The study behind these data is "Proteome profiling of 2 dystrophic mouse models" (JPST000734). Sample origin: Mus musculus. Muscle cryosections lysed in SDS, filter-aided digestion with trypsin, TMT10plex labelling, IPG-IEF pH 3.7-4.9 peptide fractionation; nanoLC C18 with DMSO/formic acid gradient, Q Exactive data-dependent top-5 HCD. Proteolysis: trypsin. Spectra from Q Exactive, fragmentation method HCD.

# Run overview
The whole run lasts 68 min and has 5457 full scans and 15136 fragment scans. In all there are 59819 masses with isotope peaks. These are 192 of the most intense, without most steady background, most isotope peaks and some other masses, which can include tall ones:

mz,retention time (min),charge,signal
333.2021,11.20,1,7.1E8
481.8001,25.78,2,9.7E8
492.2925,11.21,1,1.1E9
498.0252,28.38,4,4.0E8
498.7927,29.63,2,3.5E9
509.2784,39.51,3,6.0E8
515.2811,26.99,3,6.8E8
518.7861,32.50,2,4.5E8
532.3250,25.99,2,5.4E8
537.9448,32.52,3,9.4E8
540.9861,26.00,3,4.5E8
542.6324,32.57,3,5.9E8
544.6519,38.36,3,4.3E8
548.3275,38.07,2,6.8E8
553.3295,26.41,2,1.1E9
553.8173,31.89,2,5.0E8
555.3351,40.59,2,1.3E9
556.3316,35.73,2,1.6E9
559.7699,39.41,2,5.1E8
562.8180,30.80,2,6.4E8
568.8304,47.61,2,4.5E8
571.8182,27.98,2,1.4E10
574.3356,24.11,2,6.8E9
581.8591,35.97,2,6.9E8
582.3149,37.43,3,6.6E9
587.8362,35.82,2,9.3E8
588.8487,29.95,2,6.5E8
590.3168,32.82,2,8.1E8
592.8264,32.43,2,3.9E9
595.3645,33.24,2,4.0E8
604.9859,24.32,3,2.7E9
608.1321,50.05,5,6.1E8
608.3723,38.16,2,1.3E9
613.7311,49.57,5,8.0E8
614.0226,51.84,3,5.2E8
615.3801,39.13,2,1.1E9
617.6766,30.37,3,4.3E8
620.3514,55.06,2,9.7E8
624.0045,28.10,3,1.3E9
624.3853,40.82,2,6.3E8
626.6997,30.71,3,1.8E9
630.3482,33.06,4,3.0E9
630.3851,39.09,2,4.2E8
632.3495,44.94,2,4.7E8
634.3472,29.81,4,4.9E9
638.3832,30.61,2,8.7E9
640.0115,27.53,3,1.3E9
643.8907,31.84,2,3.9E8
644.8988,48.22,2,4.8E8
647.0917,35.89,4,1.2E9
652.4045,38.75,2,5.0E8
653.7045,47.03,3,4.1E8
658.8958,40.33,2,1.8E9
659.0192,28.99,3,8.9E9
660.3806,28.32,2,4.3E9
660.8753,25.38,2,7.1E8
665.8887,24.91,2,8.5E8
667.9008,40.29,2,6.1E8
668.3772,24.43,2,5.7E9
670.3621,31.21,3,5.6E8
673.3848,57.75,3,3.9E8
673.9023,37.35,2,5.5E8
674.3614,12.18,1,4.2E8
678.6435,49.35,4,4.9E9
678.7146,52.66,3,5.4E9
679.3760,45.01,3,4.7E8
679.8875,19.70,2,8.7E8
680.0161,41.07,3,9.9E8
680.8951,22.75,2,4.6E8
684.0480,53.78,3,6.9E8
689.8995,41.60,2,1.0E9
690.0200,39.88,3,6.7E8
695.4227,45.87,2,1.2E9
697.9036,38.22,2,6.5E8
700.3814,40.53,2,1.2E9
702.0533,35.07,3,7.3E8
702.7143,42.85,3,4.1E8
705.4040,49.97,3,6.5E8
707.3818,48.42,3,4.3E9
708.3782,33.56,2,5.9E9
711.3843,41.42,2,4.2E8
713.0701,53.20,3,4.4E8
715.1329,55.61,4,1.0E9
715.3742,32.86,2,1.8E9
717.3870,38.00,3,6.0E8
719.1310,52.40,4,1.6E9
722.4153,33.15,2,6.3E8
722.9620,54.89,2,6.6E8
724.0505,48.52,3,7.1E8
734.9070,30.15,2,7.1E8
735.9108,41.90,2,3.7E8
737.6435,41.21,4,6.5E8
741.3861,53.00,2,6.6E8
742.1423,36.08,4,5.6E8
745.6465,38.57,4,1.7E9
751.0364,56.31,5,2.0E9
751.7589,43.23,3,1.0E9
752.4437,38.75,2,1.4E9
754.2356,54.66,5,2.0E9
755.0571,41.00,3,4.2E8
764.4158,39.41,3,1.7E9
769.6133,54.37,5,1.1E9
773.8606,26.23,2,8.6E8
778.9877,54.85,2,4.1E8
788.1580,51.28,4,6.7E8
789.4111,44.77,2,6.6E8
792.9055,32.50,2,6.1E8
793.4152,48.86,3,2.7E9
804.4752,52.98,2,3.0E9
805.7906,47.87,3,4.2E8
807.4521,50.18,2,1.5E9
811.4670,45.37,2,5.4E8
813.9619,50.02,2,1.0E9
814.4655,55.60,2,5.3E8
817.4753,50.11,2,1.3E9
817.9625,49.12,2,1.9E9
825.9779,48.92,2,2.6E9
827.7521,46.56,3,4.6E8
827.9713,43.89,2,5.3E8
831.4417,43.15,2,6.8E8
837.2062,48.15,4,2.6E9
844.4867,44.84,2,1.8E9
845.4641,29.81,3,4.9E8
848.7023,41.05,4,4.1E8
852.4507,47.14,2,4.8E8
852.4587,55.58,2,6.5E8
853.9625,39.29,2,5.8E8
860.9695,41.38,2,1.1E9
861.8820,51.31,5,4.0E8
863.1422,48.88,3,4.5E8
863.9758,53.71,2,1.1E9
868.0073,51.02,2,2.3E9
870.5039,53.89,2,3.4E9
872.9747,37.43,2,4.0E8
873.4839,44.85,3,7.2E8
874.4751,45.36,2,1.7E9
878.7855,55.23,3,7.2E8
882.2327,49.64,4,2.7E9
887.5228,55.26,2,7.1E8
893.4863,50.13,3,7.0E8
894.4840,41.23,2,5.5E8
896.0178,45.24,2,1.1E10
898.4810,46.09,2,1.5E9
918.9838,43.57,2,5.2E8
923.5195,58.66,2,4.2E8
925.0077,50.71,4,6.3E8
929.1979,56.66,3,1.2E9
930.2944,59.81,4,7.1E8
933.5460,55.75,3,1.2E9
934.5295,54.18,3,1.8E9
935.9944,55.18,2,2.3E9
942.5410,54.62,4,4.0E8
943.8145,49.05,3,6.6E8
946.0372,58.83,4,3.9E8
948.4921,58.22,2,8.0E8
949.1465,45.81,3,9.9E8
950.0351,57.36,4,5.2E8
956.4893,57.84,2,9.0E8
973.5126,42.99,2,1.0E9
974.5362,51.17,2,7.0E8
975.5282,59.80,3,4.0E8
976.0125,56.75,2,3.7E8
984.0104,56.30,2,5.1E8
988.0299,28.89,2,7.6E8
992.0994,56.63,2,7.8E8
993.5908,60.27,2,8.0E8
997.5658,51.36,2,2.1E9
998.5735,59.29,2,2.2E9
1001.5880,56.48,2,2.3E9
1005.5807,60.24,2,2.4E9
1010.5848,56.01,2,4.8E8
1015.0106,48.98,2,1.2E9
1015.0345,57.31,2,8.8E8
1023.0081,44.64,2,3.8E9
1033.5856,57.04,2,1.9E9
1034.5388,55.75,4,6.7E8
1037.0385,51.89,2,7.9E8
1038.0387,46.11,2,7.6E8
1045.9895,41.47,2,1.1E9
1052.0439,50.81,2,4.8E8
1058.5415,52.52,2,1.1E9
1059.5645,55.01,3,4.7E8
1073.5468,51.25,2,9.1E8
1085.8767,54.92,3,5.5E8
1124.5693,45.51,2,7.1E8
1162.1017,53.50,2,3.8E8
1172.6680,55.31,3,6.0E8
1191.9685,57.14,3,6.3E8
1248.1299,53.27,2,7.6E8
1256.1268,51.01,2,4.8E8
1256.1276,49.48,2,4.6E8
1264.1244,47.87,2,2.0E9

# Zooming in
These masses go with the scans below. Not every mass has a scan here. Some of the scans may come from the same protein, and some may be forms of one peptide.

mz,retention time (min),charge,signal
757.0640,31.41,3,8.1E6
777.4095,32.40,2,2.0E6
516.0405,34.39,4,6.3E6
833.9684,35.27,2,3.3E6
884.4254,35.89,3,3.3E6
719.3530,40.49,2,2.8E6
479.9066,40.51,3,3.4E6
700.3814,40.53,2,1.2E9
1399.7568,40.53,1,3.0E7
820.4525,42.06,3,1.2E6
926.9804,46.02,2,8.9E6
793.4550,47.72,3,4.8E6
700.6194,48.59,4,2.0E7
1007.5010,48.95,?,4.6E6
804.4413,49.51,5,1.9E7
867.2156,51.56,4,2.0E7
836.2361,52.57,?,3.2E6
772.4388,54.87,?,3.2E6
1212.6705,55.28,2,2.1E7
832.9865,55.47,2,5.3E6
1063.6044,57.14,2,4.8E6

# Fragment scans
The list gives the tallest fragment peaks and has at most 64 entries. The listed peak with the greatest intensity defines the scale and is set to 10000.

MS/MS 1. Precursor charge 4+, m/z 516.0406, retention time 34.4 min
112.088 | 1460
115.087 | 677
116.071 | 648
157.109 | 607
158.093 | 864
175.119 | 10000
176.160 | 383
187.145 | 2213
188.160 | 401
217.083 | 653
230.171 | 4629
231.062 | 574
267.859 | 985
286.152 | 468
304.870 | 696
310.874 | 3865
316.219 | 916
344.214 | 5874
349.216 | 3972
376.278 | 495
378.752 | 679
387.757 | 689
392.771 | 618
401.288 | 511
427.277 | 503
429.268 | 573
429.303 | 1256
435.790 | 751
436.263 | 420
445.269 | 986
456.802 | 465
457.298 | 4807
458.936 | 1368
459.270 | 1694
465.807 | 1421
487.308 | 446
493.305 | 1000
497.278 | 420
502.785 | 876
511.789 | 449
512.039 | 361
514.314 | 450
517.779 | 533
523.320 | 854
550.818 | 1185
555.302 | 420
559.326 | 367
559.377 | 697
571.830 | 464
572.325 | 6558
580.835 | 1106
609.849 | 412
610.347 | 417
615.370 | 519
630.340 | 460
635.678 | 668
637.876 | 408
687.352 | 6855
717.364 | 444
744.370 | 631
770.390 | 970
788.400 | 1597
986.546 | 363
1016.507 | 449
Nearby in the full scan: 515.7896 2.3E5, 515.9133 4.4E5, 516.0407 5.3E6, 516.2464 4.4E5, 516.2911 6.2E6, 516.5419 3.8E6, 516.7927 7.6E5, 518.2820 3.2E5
Identified fragments: y1 (175.12) | y4^2 (401.29) | y4^3 (267.86) | y5^2 (465.81) | y5^3 (310.87) | y6^2 (523.32) | y6^3 (349.22) | y7^2 (580.84) | y9^3 (458.94) | y10^3 (497.28) | b1 (344.21) | b2 (457.30) | b3 (572.33) | b4 (687.35) | b5 (788.40) | b7 (1016.51) | y1-H2O (157.11) | y1-NH3 (158.09) | y3-NH3 (427.28) | y4-NH3^2 (392.77) | y5-H2O^2 (456.80) | y6-H2O^2 (514.31) | y7-H2O^2 (571.83) | b3-NH3 (555.30) | b5-H2O (770.39) | a1 (316.22) | a2 (429.30) | int(DT) (217.08) | int(DD) (231.06) | int(EK[TMT6plex]) (487.31) | int(DDEK[TMT6plex]) (717.36) | R-NH3 immonium (112.09) | whole tag (230.17) | y9^3 iso1 (459.27)
Matches:
#1 [TMT6plex]-NLDDTIDDEK[TMT6plex]LRR (very high, 99%)

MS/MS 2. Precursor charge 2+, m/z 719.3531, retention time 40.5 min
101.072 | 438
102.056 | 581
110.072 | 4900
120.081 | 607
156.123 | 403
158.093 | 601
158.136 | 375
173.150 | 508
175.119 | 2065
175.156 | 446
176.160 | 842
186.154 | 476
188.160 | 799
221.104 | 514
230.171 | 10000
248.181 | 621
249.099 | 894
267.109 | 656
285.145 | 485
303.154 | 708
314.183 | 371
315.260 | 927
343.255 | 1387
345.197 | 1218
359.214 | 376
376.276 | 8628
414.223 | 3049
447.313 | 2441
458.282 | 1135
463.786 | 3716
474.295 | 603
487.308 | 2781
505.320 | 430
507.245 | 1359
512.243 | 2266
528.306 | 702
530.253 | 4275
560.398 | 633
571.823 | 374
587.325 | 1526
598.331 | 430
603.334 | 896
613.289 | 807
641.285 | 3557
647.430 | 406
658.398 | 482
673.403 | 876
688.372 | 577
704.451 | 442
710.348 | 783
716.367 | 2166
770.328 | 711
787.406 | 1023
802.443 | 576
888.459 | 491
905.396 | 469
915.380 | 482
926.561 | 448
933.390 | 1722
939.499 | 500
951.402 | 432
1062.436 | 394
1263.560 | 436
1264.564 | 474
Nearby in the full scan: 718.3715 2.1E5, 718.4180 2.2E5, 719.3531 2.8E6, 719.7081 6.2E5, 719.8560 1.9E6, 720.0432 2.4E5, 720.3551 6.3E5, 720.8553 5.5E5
Identified fragments: y1 (376.28) | y2 (505.32) | b1 (343.26) | b2 (474.30) | b3 (641.29) | b4 (770.33) | b5 (933.39) | b6 (1062.44) | y2-H2O (487.31) | b5-H2O (915.38) | a1 (315.26) | a3 (613.29) | a5 (905.40) | parent-H2O^2 (710.35) | E immonium (102.06) | whole tag (230.17)
Matches:
#1 [TMT6plex]-LMEEYEK[TMT6plex] + a calcium ion in place of two protons (+37.947 Da) (site open) (high, 90%)

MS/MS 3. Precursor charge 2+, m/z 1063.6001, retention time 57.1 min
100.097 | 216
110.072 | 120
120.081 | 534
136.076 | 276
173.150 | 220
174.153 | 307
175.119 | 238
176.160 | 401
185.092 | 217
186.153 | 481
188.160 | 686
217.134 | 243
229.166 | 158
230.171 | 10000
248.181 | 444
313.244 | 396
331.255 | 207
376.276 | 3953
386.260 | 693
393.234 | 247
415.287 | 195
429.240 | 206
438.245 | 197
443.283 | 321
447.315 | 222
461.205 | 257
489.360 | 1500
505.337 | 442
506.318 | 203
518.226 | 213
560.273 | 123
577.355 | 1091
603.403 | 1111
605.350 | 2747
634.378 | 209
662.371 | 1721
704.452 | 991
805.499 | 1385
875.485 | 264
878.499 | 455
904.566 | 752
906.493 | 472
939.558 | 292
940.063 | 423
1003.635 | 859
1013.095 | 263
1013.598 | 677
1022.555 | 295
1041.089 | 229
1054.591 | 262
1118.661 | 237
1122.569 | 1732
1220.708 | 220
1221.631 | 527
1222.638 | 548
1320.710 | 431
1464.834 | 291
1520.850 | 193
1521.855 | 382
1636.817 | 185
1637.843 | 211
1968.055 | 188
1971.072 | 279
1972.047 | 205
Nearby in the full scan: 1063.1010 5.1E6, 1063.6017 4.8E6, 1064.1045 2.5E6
Identified fragments: y1 (376.28) | y2 (489.36) | y3 (603.40) | y4 (704.45) | y5 (805.50) | y6 (904.57) | y7 (1003.64) | y8 (1118.66) | y12 (1520.85) | b2 (605.35) | b3 (662.37) | b5 (906.49) | b7 (1122.57) | b8 (1221.63) | b9 (1320.71) | a2 (577.36) | a3 (634.38) | a5 (878.50) | parent-NH3^2 (1054.59) | int(PFTD) (461.21) | int(PFTDV) (560.27) | F immonium (120.08) | whole tag (230.17) | b8 iso1 (1222.64) | y12 iso1 (1521.86)
Matches:
#1 [TMT6plex]-FK[Succinyl]GPFTDVVTTNLK[TMT6plex] as its M+1 isotope (high, 90%)

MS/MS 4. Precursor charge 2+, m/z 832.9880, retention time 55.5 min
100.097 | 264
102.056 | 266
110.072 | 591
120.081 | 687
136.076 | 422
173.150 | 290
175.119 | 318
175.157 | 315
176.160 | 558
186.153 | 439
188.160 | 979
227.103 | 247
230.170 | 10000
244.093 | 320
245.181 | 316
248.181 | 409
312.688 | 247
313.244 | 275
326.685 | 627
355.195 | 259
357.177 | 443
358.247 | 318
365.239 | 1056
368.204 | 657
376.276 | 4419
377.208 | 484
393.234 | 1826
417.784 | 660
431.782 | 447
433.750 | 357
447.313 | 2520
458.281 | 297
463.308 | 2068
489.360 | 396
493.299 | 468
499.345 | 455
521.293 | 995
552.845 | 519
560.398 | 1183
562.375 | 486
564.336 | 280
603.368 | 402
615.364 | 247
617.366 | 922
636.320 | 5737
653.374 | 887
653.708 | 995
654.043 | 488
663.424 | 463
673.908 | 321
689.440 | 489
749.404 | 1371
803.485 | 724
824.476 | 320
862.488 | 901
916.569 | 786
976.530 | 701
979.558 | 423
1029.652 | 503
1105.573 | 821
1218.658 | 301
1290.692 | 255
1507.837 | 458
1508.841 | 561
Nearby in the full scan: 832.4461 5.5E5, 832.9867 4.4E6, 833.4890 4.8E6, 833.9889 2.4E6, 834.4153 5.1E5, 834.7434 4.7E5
Identified fragments: y1 (376.28) | y2 (447.31) | y3 (560.40) | y4 (689.44) | y5 (803.49) | y6 (916.57) | y7 (1029.65) | b1 (393.23) | b2 (521.29) | b3 (636.32) | b4 (749.40) | b5 (862.49) | b6 (976.53) | b7 (1105.57) | b8 (1218.66) | a1 (365.24) | a2 (493.30) | parent-NH3^2 (824.48) | int(QD) (244.09) | int(QDI) (357.18) | E immonium (102.06) | Y immonium (136.08) | whole tag (230.17)
Matches:
#1 [TMT6plex]-YQDILNEIAK[TMT6plex] (very high, 99%)

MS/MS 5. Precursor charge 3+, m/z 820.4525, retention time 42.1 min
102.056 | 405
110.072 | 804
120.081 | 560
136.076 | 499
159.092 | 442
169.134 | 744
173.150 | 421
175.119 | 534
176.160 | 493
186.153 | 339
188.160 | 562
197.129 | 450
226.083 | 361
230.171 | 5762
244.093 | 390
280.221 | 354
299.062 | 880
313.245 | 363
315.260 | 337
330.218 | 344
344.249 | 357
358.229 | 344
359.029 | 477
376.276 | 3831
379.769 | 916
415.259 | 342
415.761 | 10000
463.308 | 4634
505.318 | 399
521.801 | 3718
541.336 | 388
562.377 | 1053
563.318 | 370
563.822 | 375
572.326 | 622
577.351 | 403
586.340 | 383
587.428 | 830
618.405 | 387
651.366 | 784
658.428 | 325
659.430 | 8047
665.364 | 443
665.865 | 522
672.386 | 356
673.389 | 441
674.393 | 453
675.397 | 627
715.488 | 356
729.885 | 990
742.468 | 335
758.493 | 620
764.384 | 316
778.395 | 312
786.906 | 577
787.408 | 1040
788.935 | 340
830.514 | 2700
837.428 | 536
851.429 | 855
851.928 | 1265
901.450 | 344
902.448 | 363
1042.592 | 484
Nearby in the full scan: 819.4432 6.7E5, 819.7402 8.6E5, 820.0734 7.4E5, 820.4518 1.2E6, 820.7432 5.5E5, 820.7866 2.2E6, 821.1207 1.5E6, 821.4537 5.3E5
Identified fragments: y1 (376.28) | y2 (463.31) | y3 (562.38) | y4 (659.43) | y4^2 (330.22) | y5 (758.49) | b1 (587.43) | b2 (715.49) | b3 (830.51) | b3^2 (415.76) | b5 (1042.59) | b5^2 (521.80) | b6^2 (572.33) | b7^2 (665.36) | b8^2 (729.89) | b9^2 (786.91) | b10^2 (851.43) | b6-H2O^2 (563.32) | b9-NH3^2 (778.40) | int(VP-CO) (169.13) | int(VP) (197.13) | int(QD) (244.09) | E immonium (102.06) | W immonium (159.09) | whole tag (230.17) | b6-H2O^2 iso1 (563.82) | b7^2 iso1 (665.87) | b9^2 iso1 (787.41) | b10^2 iso1 (851.93)
Matches:
#1 [TMT6plex]-K[TMT6plex]QDPDTWENEVPVSK[TMT6plex] (very high, 99%)

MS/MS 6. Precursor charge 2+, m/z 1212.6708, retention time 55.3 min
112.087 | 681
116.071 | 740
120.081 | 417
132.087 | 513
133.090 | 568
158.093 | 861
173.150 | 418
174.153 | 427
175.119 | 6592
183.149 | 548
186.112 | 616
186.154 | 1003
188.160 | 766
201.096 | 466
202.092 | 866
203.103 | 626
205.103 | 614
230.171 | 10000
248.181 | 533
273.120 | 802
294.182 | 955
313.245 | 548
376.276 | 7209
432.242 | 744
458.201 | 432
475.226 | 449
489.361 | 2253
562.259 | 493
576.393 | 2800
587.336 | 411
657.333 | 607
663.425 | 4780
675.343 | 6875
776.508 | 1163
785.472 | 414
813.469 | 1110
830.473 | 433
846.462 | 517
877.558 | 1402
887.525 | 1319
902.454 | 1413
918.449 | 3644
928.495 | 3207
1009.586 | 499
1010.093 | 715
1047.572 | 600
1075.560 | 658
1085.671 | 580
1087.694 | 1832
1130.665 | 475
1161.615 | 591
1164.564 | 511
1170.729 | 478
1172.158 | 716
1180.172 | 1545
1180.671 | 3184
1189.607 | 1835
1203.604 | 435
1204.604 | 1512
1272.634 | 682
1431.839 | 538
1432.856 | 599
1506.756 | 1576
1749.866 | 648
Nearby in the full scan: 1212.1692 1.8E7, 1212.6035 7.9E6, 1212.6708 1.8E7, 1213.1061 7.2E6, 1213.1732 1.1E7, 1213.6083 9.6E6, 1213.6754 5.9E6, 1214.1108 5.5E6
Identified fragments: y1 (376.28) | y2 (489.36) | y3 (576.39) | y4 (663.43) | y5 (776.51) | y6 (877.56) | y8 (1087.69) | b5 (813.47) | b6 (928.50) | b7 (1075.56) | b8 (1189.61) | y9-CH4SO (1170.73) | y11-CH4SO (1431.84) | a5 (785.47) | a7 (1047.57) | a8 (1161.62) | parent-CH4SO^2 (1180.17) | F immonium (120.08) | whole tag (230.17) | parent-CH4SO^2 iso1 (1180.67)
Matches:
#1 [TMT6plex]-LQGGK[Succinyl]DFNM[Oxidation]PLTISSLK[TMT6plex] as its M+1 isotope (high, 90%)

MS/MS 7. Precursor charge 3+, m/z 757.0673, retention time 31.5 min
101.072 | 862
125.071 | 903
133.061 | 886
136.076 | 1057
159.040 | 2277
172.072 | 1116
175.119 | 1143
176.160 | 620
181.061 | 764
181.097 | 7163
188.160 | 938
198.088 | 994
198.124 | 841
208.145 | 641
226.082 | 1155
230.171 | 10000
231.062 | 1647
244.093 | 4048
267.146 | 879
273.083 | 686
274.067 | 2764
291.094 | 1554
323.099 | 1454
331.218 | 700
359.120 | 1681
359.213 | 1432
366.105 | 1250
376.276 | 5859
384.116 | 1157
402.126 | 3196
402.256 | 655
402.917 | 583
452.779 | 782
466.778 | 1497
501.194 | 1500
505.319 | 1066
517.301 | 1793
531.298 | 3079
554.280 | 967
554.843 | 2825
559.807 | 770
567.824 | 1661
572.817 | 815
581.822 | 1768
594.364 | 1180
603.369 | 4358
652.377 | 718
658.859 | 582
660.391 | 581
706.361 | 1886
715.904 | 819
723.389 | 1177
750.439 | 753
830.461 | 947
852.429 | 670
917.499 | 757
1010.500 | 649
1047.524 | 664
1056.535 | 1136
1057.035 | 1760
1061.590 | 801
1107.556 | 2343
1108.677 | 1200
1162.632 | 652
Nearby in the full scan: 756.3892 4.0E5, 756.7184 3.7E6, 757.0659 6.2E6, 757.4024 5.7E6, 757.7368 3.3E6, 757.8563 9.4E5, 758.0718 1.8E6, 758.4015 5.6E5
Identified fragments: y1 (376.28) | y2 (505.32) | y3 (723.39) | y4 (852.43) | y6 (1010.50) | y7 (1107.56) | y7^2 (554.28) | b1 (359.21) | b3^2 (402.26) | b4^2 (466.78) | b5 (1061.59) | b5^2 (531.30) | b6 (1162.63) | b6^2 (581.82) | b8^2 (658.86) | y3-NH3 (706.36) | b6-H2O^2 (572.82) | a1 (331.22) | whole tag (230.17)
Matches:
#1 [TMT6plex]-ESK[TMT6plex]EETPGTEW[Dioxidation]EK[TMT6plex] (high, 90%)

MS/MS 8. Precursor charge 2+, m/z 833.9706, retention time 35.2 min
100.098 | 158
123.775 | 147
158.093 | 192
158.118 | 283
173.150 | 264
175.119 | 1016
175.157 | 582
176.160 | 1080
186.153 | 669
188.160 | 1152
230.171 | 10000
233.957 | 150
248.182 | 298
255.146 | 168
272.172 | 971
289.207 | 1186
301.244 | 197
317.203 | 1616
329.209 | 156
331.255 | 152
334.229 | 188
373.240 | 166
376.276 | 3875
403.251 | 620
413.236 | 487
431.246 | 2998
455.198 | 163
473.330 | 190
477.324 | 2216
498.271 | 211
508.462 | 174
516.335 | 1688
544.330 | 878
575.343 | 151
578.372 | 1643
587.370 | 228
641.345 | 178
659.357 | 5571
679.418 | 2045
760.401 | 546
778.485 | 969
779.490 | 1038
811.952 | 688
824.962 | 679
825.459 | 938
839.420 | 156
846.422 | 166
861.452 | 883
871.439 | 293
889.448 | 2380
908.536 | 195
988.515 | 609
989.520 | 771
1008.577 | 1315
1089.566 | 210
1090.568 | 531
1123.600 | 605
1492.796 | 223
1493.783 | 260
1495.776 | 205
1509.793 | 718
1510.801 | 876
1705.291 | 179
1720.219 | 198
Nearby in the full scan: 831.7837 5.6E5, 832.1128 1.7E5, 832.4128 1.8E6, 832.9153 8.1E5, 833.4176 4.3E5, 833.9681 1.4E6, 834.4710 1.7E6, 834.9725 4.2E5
Identified fragments: y1 (376.28) | y2 (477.32) | y3 (578.37) | y4 (679.42) | y5 (778.49) | y7 (1008.58) | y8 (1123.60) | b1 (317.20) | b2 (431.25) | b3 (544.33) | b4 (659.36) | b5 (760.40) | b6 (889.45) | b7 (988.52) | b8 (1089.57) | b2-H2O (413.24) | b4-H2O (641.35) | b6-H2O (871.44) | a1 (289.21) | a2 (403.25) | a3 (516.34) | a6 (861.45) | parent-H2O^2 (824.96) | parent-NH3^2 (825.46) | whole tag (230.17)
Matches:
#1 [TMT6plex]-SNLDTEVTTTK[TMT6plex] (very high, 99%)

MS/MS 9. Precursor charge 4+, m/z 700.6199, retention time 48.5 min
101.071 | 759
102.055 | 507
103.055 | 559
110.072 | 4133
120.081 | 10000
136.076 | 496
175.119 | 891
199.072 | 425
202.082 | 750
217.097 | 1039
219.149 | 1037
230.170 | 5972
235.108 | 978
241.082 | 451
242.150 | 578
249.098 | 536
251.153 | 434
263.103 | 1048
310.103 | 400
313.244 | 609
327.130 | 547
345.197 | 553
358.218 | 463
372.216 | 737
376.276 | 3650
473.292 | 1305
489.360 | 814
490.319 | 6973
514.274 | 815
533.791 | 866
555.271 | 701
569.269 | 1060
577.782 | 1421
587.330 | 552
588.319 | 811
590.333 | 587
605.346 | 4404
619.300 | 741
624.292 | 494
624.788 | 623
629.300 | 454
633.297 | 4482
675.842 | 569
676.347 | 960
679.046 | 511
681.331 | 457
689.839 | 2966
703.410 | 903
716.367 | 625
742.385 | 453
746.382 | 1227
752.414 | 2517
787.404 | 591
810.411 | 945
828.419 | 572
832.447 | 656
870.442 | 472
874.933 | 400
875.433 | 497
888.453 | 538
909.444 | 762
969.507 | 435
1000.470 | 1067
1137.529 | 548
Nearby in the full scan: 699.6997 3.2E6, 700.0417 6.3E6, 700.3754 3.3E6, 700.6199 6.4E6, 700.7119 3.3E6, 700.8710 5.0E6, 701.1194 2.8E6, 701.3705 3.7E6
Identified fragments: y1 (376.28) | y2 (490.32) | y3 (605.35) | y4 (752.41) | b2 (202.08) | b7 (828.42) | b9 (1000.47) | b10 (1137.53) | b10^2 (569.27) | b11^2 (633.30) | b12^2 (689.84) | b13^2 (746.38) | b14^2 (810.41) | b15^2 (874.93) | y2-NH3 (473.29) | y3-H2O (587.33) | y3-NH3 (588.32) | b11-H2O^2 (624.29) | b11-NH3^2 (624.79) | b12-NH3^2 (681.33) | b16-H2O^2 (909.44) | int(FD-CO) (235.11) | int(QL) (242.15) | int(FD) (263.10) | Q immonium (101.07) | E immonium (102.06) | H immonium (110.07) | F immonium (120.08) | whole tag (230.17) | b15^2 iso1 (875.43)
Matches:
#1 SNIDRLEGDHQLLQESLVFDNK[TMT6plex] (very high, 99%)

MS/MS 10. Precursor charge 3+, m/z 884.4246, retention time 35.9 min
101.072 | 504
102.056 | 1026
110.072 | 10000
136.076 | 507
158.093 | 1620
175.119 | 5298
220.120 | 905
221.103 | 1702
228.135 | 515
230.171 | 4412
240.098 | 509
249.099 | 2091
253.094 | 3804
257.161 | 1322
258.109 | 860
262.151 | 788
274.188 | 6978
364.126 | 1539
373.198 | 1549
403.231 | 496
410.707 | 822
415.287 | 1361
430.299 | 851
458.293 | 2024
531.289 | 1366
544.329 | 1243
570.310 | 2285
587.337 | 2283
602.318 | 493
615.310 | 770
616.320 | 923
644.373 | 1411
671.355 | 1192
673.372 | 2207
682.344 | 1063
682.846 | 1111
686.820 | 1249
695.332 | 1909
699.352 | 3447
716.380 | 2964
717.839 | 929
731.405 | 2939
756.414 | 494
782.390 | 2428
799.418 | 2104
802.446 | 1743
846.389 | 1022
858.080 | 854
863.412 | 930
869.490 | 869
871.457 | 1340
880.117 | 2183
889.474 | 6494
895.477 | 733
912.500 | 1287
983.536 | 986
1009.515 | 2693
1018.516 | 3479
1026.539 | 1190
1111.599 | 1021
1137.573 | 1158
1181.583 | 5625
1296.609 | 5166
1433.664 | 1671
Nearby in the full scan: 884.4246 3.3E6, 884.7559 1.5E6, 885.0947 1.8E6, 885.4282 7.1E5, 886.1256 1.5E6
Identified fragments: y1 (175.12) | y2 (274.19) | y3 (403.23) | y4 (531.29) | y5 (644.37) | y6 (731.41) | y7 (802.45) | y8 (889.47) | y9 (1018.52) | y10 (1181.58) | y11 (1296.61) | y12 (1433.66) | b4 (863.41) | y1-NH3 (158.09) | y2-NH3 (257.16) | y8-H2O (871.46) | int(LN) (228.14) | int(QE-H2O) (240.10) | int(HD) (253.09) | int(QE) (258.11) | Q immonium (101.07) | E immonium (102.06) | H immonium (110.07) | Y immonium (136.08) | whole tag (230.17)
Matches:
#1 [TMT6plex]-K[Succinyl]EEM[Oxidation]LNQHDYESASLQEVR (high, 90%)

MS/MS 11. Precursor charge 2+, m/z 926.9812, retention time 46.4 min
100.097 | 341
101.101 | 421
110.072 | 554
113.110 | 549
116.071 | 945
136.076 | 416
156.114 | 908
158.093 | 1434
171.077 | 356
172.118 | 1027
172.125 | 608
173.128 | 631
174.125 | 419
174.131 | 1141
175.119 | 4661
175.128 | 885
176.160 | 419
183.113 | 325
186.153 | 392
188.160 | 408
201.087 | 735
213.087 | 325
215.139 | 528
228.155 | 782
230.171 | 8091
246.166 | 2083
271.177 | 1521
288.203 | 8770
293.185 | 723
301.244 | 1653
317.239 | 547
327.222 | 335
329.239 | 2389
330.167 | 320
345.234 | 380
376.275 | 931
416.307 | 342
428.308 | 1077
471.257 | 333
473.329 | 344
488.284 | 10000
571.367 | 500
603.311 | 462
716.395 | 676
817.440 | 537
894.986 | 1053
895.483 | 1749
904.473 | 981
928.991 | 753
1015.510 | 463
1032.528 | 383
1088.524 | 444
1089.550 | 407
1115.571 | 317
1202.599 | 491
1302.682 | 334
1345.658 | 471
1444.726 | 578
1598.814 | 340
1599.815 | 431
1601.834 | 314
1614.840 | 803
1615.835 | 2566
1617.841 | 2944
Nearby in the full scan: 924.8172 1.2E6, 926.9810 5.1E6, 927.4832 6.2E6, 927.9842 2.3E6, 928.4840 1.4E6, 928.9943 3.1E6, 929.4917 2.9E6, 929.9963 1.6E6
Identified fragments: y1 (175.12) | y2 (288.20) | y4 (488.28) | y5 (603.31) | y6 (716.40) | y7 (817.44) | y8 (904.47) | y9 (1032.53) | b1 (329.24) | b2 (428.31) | y1-NH3 (158.09) | y2-NH3 (271.18) | y4-NH3 (471.26) | y9-NH3 (1015.51) | a1 (301.24) | int(AE) (201.09) | int(TL) (215.14) | int(VET) (330.17) | whole tag (230.17)
Matches:
#1 [TMT6plex]-VVETM[Dioxidation]QSTLDAEIR (high, 90%)

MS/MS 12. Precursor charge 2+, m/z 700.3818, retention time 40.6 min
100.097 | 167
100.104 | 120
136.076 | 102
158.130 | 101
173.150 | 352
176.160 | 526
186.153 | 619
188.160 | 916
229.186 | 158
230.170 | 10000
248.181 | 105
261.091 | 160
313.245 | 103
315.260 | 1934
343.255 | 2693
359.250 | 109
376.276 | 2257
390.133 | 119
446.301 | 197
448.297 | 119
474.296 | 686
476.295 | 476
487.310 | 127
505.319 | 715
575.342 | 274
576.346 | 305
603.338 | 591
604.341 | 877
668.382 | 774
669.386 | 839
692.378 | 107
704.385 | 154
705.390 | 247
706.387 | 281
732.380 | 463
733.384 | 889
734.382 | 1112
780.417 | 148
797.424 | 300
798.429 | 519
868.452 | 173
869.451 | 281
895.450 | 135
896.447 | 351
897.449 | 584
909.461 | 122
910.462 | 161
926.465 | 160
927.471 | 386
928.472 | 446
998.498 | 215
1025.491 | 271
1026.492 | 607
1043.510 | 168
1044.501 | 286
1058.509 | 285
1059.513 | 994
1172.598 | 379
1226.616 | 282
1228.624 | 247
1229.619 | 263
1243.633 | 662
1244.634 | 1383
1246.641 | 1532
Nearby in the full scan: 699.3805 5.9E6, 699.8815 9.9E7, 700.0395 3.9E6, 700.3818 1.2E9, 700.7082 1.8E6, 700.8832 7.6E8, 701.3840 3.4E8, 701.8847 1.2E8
Against scan 2, the neutral mass is about 37.94 Da lighter. The peaks in common include that scan's b1, b2, y1 and y2. Moved by the same mass: that scan's b3 to 603.34, b4 to 732.38, b5 to 895.45.
Identified fragments: y1 (376.28) | y2 (505.32) | y3 (668.38) | y4 (797.42) | y5 (926.47) | b1 (343.26) | b2 (474.30) | b3 (603.34) | b4 (732.38) | b5 (895.45) | y1-NH3 (359.25) | y2-H2O (487.31) | a1 (315.26) | a2 (446.30) | a3 (575.34) | a4 (704.39) | int(MEE) (390.13) | Y immonium (136.08) | whole tag (230.17)
Matches:
#1 [TMT6plex]-LMEEYEK[TMT6plex] (very high, 99%)

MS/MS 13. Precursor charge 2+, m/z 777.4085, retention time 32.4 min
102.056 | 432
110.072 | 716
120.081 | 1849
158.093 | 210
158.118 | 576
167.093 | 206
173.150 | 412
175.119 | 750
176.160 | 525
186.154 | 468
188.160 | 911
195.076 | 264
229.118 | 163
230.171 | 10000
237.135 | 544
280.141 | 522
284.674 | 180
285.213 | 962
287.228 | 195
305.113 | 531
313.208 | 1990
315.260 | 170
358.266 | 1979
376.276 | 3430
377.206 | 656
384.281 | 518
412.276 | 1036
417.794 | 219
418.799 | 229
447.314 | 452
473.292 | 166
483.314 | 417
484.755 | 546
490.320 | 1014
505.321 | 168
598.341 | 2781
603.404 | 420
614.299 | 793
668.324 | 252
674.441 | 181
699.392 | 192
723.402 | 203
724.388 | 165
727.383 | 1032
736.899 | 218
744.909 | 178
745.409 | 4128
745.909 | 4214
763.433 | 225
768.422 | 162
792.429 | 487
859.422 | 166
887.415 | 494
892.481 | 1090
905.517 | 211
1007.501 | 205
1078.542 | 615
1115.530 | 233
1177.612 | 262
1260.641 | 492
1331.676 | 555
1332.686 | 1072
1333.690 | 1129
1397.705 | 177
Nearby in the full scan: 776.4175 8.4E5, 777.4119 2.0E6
Identified fragments: y1 (376.28) | y2 (490.32) | y3 (603.40) | y4 (763.43) | y5 (892.48) | y6 (1007.50) | y7 (1078.54) | y8 (1177.61) | b1 (377.21) | y1-H2O (358.27) | y2-NH3 (473.29) | b2-CH4SO (412.28) | b3-CH4SO (483.31) | b4-CH4SO (598.34) | b5-CH4SO (727.38) | b6-CH4SO (887.42) | parent-CH4SO^2 (745.41) | E immonium (102.06) | whole tag (230.17) | parent-CH4SO^2 iso1 (745.91)
Matches:
#1 [TMT6plex]-M[Oxidation]VADEC[Carbamidomethyl]LNK[TMT6plex] (high, 90%)

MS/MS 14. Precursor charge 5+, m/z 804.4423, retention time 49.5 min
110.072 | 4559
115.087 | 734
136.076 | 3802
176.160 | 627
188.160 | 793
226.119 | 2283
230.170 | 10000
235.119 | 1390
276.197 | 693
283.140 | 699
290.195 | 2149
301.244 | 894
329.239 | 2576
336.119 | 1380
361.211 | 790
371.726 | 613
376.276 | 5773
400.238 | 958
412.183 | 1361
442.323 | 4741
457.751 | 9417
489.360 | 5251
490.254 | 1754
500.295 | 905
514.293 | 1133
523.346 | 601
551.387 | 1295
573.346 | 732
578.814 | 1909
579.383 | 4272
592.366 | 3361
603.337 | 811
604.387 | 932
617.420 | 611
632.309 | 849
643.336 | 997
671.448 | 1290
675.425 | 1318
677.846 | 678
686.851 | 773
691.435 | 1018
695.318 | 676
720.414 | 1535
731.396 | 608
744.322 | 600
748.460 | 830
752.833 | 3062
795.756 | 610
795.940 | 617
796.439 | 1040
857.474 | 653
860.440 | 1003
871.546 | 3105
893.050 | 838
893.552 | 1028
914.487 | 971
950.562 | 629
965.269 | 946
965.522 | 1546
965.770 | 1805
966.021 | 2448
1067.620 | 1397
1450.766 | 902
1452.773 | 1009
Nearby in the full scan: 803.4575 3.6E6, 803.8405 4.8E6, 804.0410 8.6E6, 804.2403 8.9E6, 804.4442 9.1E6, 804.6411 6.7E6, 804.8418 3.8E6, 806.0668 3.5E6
Identified fragments: y1 (376.28) | y2 (489.36) | y3 (604.39) | y4 (675.43) | y6 (871.55) | y8^2 (671.45) | y12^2 (893.05) | y13^2 (950.56) | y15^2 (1067.62) | b1 (329.24) | b2 (442.32) | b3 (579.38) | b3^2 (290.20) | b4^2 (371.73) | b5^2 (400.24) | b6 (914.49) | b6^2 (457.75) | b7^2 (514.29) | b8^2 (578.81) | b9^2 (643.34) | b10^2 (686.85) | b10-H2O^2 (677.85) | a1 (301.24) | a3 (551.39) | int(PQ) (226.12) | int(PH) (235.12) | int(PQG) (283.14) | int(YGD) (336.12) | int(PQGE) (412.18) | H immonium (110.07) | Y immonium (136.08) | whole tag (230.17) | y12^2 iso1 (893.55)
Matches:
#1 [TMT6plex]-VLHYGDLEESPQGEVPHDSLQDK[TMT6plex]LPVADIK[TMT6plex] as its M+2 isotope (very high, 98%)

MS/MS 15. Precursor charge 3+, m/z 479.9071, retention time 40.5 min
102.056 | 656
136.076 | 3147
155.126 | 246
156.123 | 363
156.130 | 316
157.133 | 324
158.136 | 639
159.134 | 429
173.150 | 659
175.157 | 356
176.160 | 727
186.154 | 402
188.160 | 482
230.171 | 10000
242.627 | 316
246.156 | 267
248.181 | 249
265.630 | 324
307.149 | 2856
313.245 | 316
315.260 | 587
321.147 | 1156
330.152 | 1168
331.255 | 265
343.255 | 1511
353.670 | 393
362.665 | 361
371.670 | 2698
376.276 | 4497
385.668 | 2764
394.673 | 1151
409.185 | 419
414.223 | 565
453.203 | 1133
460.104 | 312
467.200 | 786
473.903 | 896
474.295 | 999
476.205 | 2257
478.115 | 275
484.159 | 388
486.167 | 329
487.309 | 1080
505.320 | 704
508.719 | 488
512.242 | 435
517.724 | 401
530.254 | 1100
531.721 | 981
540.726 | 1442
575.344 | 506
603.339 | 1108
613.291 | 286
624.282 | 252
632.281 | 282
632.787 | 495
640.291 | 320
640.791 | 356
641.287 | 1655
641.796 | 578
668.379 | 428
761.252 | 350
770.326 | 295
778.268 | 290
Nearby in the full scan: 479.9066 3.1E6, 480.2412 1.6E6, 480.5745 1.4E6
Same neutral mass as scan 2, at another charge and at about the same time. Shared peaks include scan 2's b1, b2, b3, b4, y1 and y2.
Identified fragments: y1 (376.28) | y2 (505.32) | y3 (668.38) | b1 (343.26) | b2 (474.30) | b3 (641.29) | b4 (770.33) | y2-H2O (487.31) | a1 (315.26) | a3 (613.29) | parent-H2O^3 (473.90) | int(E[Cation:Ca]EY) (460.10) | E immonium (102.06) | Y immonium (136.08) | whole tag (230.17)
Matches:
#1 [TMT6plex]-LMEEYEK[TMT6plex] with a calcium ion in place of two protons (+37.947 Da) (unlocalised) (high, 90%)

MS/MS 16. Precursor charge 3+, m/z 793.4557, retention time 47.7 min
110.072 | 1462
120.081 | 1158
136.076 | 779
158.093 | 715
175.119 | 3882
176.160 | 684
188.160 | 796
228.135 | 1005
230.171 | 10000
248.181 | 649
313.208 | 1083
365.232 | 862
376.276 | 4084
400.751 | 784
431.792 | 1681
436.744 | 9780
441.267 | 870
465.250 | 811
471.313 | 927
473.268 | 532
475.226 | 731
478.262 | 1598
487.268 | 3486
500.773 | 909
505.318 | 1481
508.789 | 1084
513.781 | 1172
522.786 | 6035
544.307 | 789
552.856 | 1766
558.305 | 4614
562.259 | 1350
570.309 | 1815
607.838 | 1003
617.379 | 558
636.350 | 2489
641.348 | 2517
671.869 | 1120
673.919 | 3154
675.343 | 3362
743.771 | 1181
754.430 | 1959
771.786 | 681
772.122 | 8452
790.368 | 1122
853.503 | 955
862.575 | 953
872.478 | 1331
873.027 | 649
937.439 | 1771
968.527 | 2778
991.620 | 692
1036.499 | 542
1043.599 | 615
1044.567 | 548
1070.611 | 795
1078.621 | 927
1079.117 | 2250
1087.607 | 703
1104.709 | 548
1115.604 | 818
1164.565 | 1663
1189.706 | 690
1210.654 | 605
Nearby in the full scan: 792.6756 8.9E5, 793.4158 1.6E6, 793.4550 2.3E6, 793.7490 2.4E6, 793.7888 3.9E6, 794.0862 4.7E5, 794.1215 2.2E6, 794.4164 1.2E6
Identified fragments: y1 (376.28) | y2 (505.32) | y3 (862.58) | y3^2 (431.79) | y4 (991.62) | y5 (1104.71) | y5^2 (552.86) | y6^2 (617.38) | y7^2 (673.92) | y11^2 (873.03) | b2-CH4SO (441.27) | b3-CH4SO (570.31) | b4-CH4SO (641.35) | b5-CH4SO (754.43) | b6-CH4SO (853.50) | b7-CH4SO (968.53) | b9-CH4SO (1210.65) | parent-CH4SO^3 (772.12) | whole tag (230.17)
Matches:
#1 [TMT6plex]-M[Oxidation]QEALVDLELEK[TMT6plex]EK[TMT6plex] (high, 90%)
Likely co-fragmented peptide: [TMT6plex]-RGTGGVDTAAVGAVFDISNADR [z=3] - y1 (175.12) | y4 (475.23) | y5 (562.26) | y6 (675.34) | y7 (790.37) | b7 (872.48) | y8 (937.44) | b9 (1044.57) | b10 (1115.60) | y11 (1164.57)

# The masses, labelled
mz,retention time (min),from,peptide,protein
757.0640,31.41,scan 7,[TMT6plex]-ESK[TMT6plex]EETPGTEW[Dioxidation]EK[TMT6plex],Cltb
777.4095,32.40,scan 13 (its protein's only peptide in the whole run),[TMT6plex]-M[Oxidation]VADEC[Carbamidomethyl]LNK[TMT6plex],Htt (rests on one peptide)
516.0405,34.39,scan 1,[TMT6plex]-NLDDTIDDEK[TMT6plex]LRR,Pabpc4
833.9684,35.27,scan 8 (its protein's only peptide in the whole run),[TMT6plex]-SNLDTEVTTTK[TMT6plex],Birc6 (rests on one peptide)
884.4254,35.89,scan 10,[TMT6plex]-K[Succinyl]EEM[Oxidation]LNQHDYESASLQEVR,Actn3
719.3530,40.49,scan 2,"[TMT6plex]-LMEEYEK[TMT6plex] and a calcium ion in place of two protons (+37.947 Da), position not fixed by the fragments",Actn3
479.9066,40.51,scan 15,[TMT6plex]-LMEEYEK[TMT6plex] with a calcium ion in place of two protons (+37.947 Da) (unlocalised),Actn3
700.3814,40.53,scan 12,[TMT6plex]-LMEEYEK[TMT6plex],Actn3
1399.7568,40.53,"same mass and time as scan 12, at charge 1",[TMT6plex]-LMEEYEK[TMT6plex],Actn3
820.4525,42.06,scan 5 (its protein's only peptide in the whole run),[TMT6plex]-K[TMT6plex]QDPDTWENEVPVSK[TMT6plex],Usp13 (rests on one peptide)
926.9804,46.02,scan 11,[TMT6plex]-VVETM[Dioxidation]QSTLDAEIR,Myh8
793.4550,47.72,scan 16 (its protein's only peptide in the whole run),[TMT6plex]-M[Oxidation]QEALVDLELEK[TMT6plex]EK[TMT6plex],Mad1l1 (rests on one peptide)
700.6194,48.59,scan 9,SNIDRLEGDHQLLQESLVFDNK[TMT6plex],Actn3
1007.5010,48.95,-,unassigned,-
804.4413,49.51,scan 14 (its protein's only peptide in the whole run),[TMT6plex]-VLHYGDLEESPQGEVPHDSLQDK[TMT6plex]LPVADIK[TMT6plex] as its M+2 isotope,Elmo1 (rests on one peptide)
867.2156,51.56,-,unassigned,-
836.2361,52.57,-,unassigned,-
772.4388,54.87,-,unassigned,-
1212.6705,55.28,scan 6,[TMT6plex]-LQGGK[Succinyl]DFNM[Oxidation]PLTISSLK[TMT6plex] as its M+1 isotope,Pdlim5
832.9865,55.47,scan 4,[TMT6plex]-YQDILNEIAK[TMT6plex],Iqgap2
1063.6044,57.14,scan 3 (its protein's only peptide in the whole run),[TMT6plex]-FK[Succinyl]GPFTDVVTTNLK[TMT6plex] as its M+1 isotope,Vapa (rests on one peptide)

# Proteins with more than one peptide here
- Scans 2, 9, 10, 12 and 15: 3 peptides of Alpha-actinin-3 (Actn3, O88990). These scans cover residues 288-294, 426-444 and 696-717 of its 900 residues.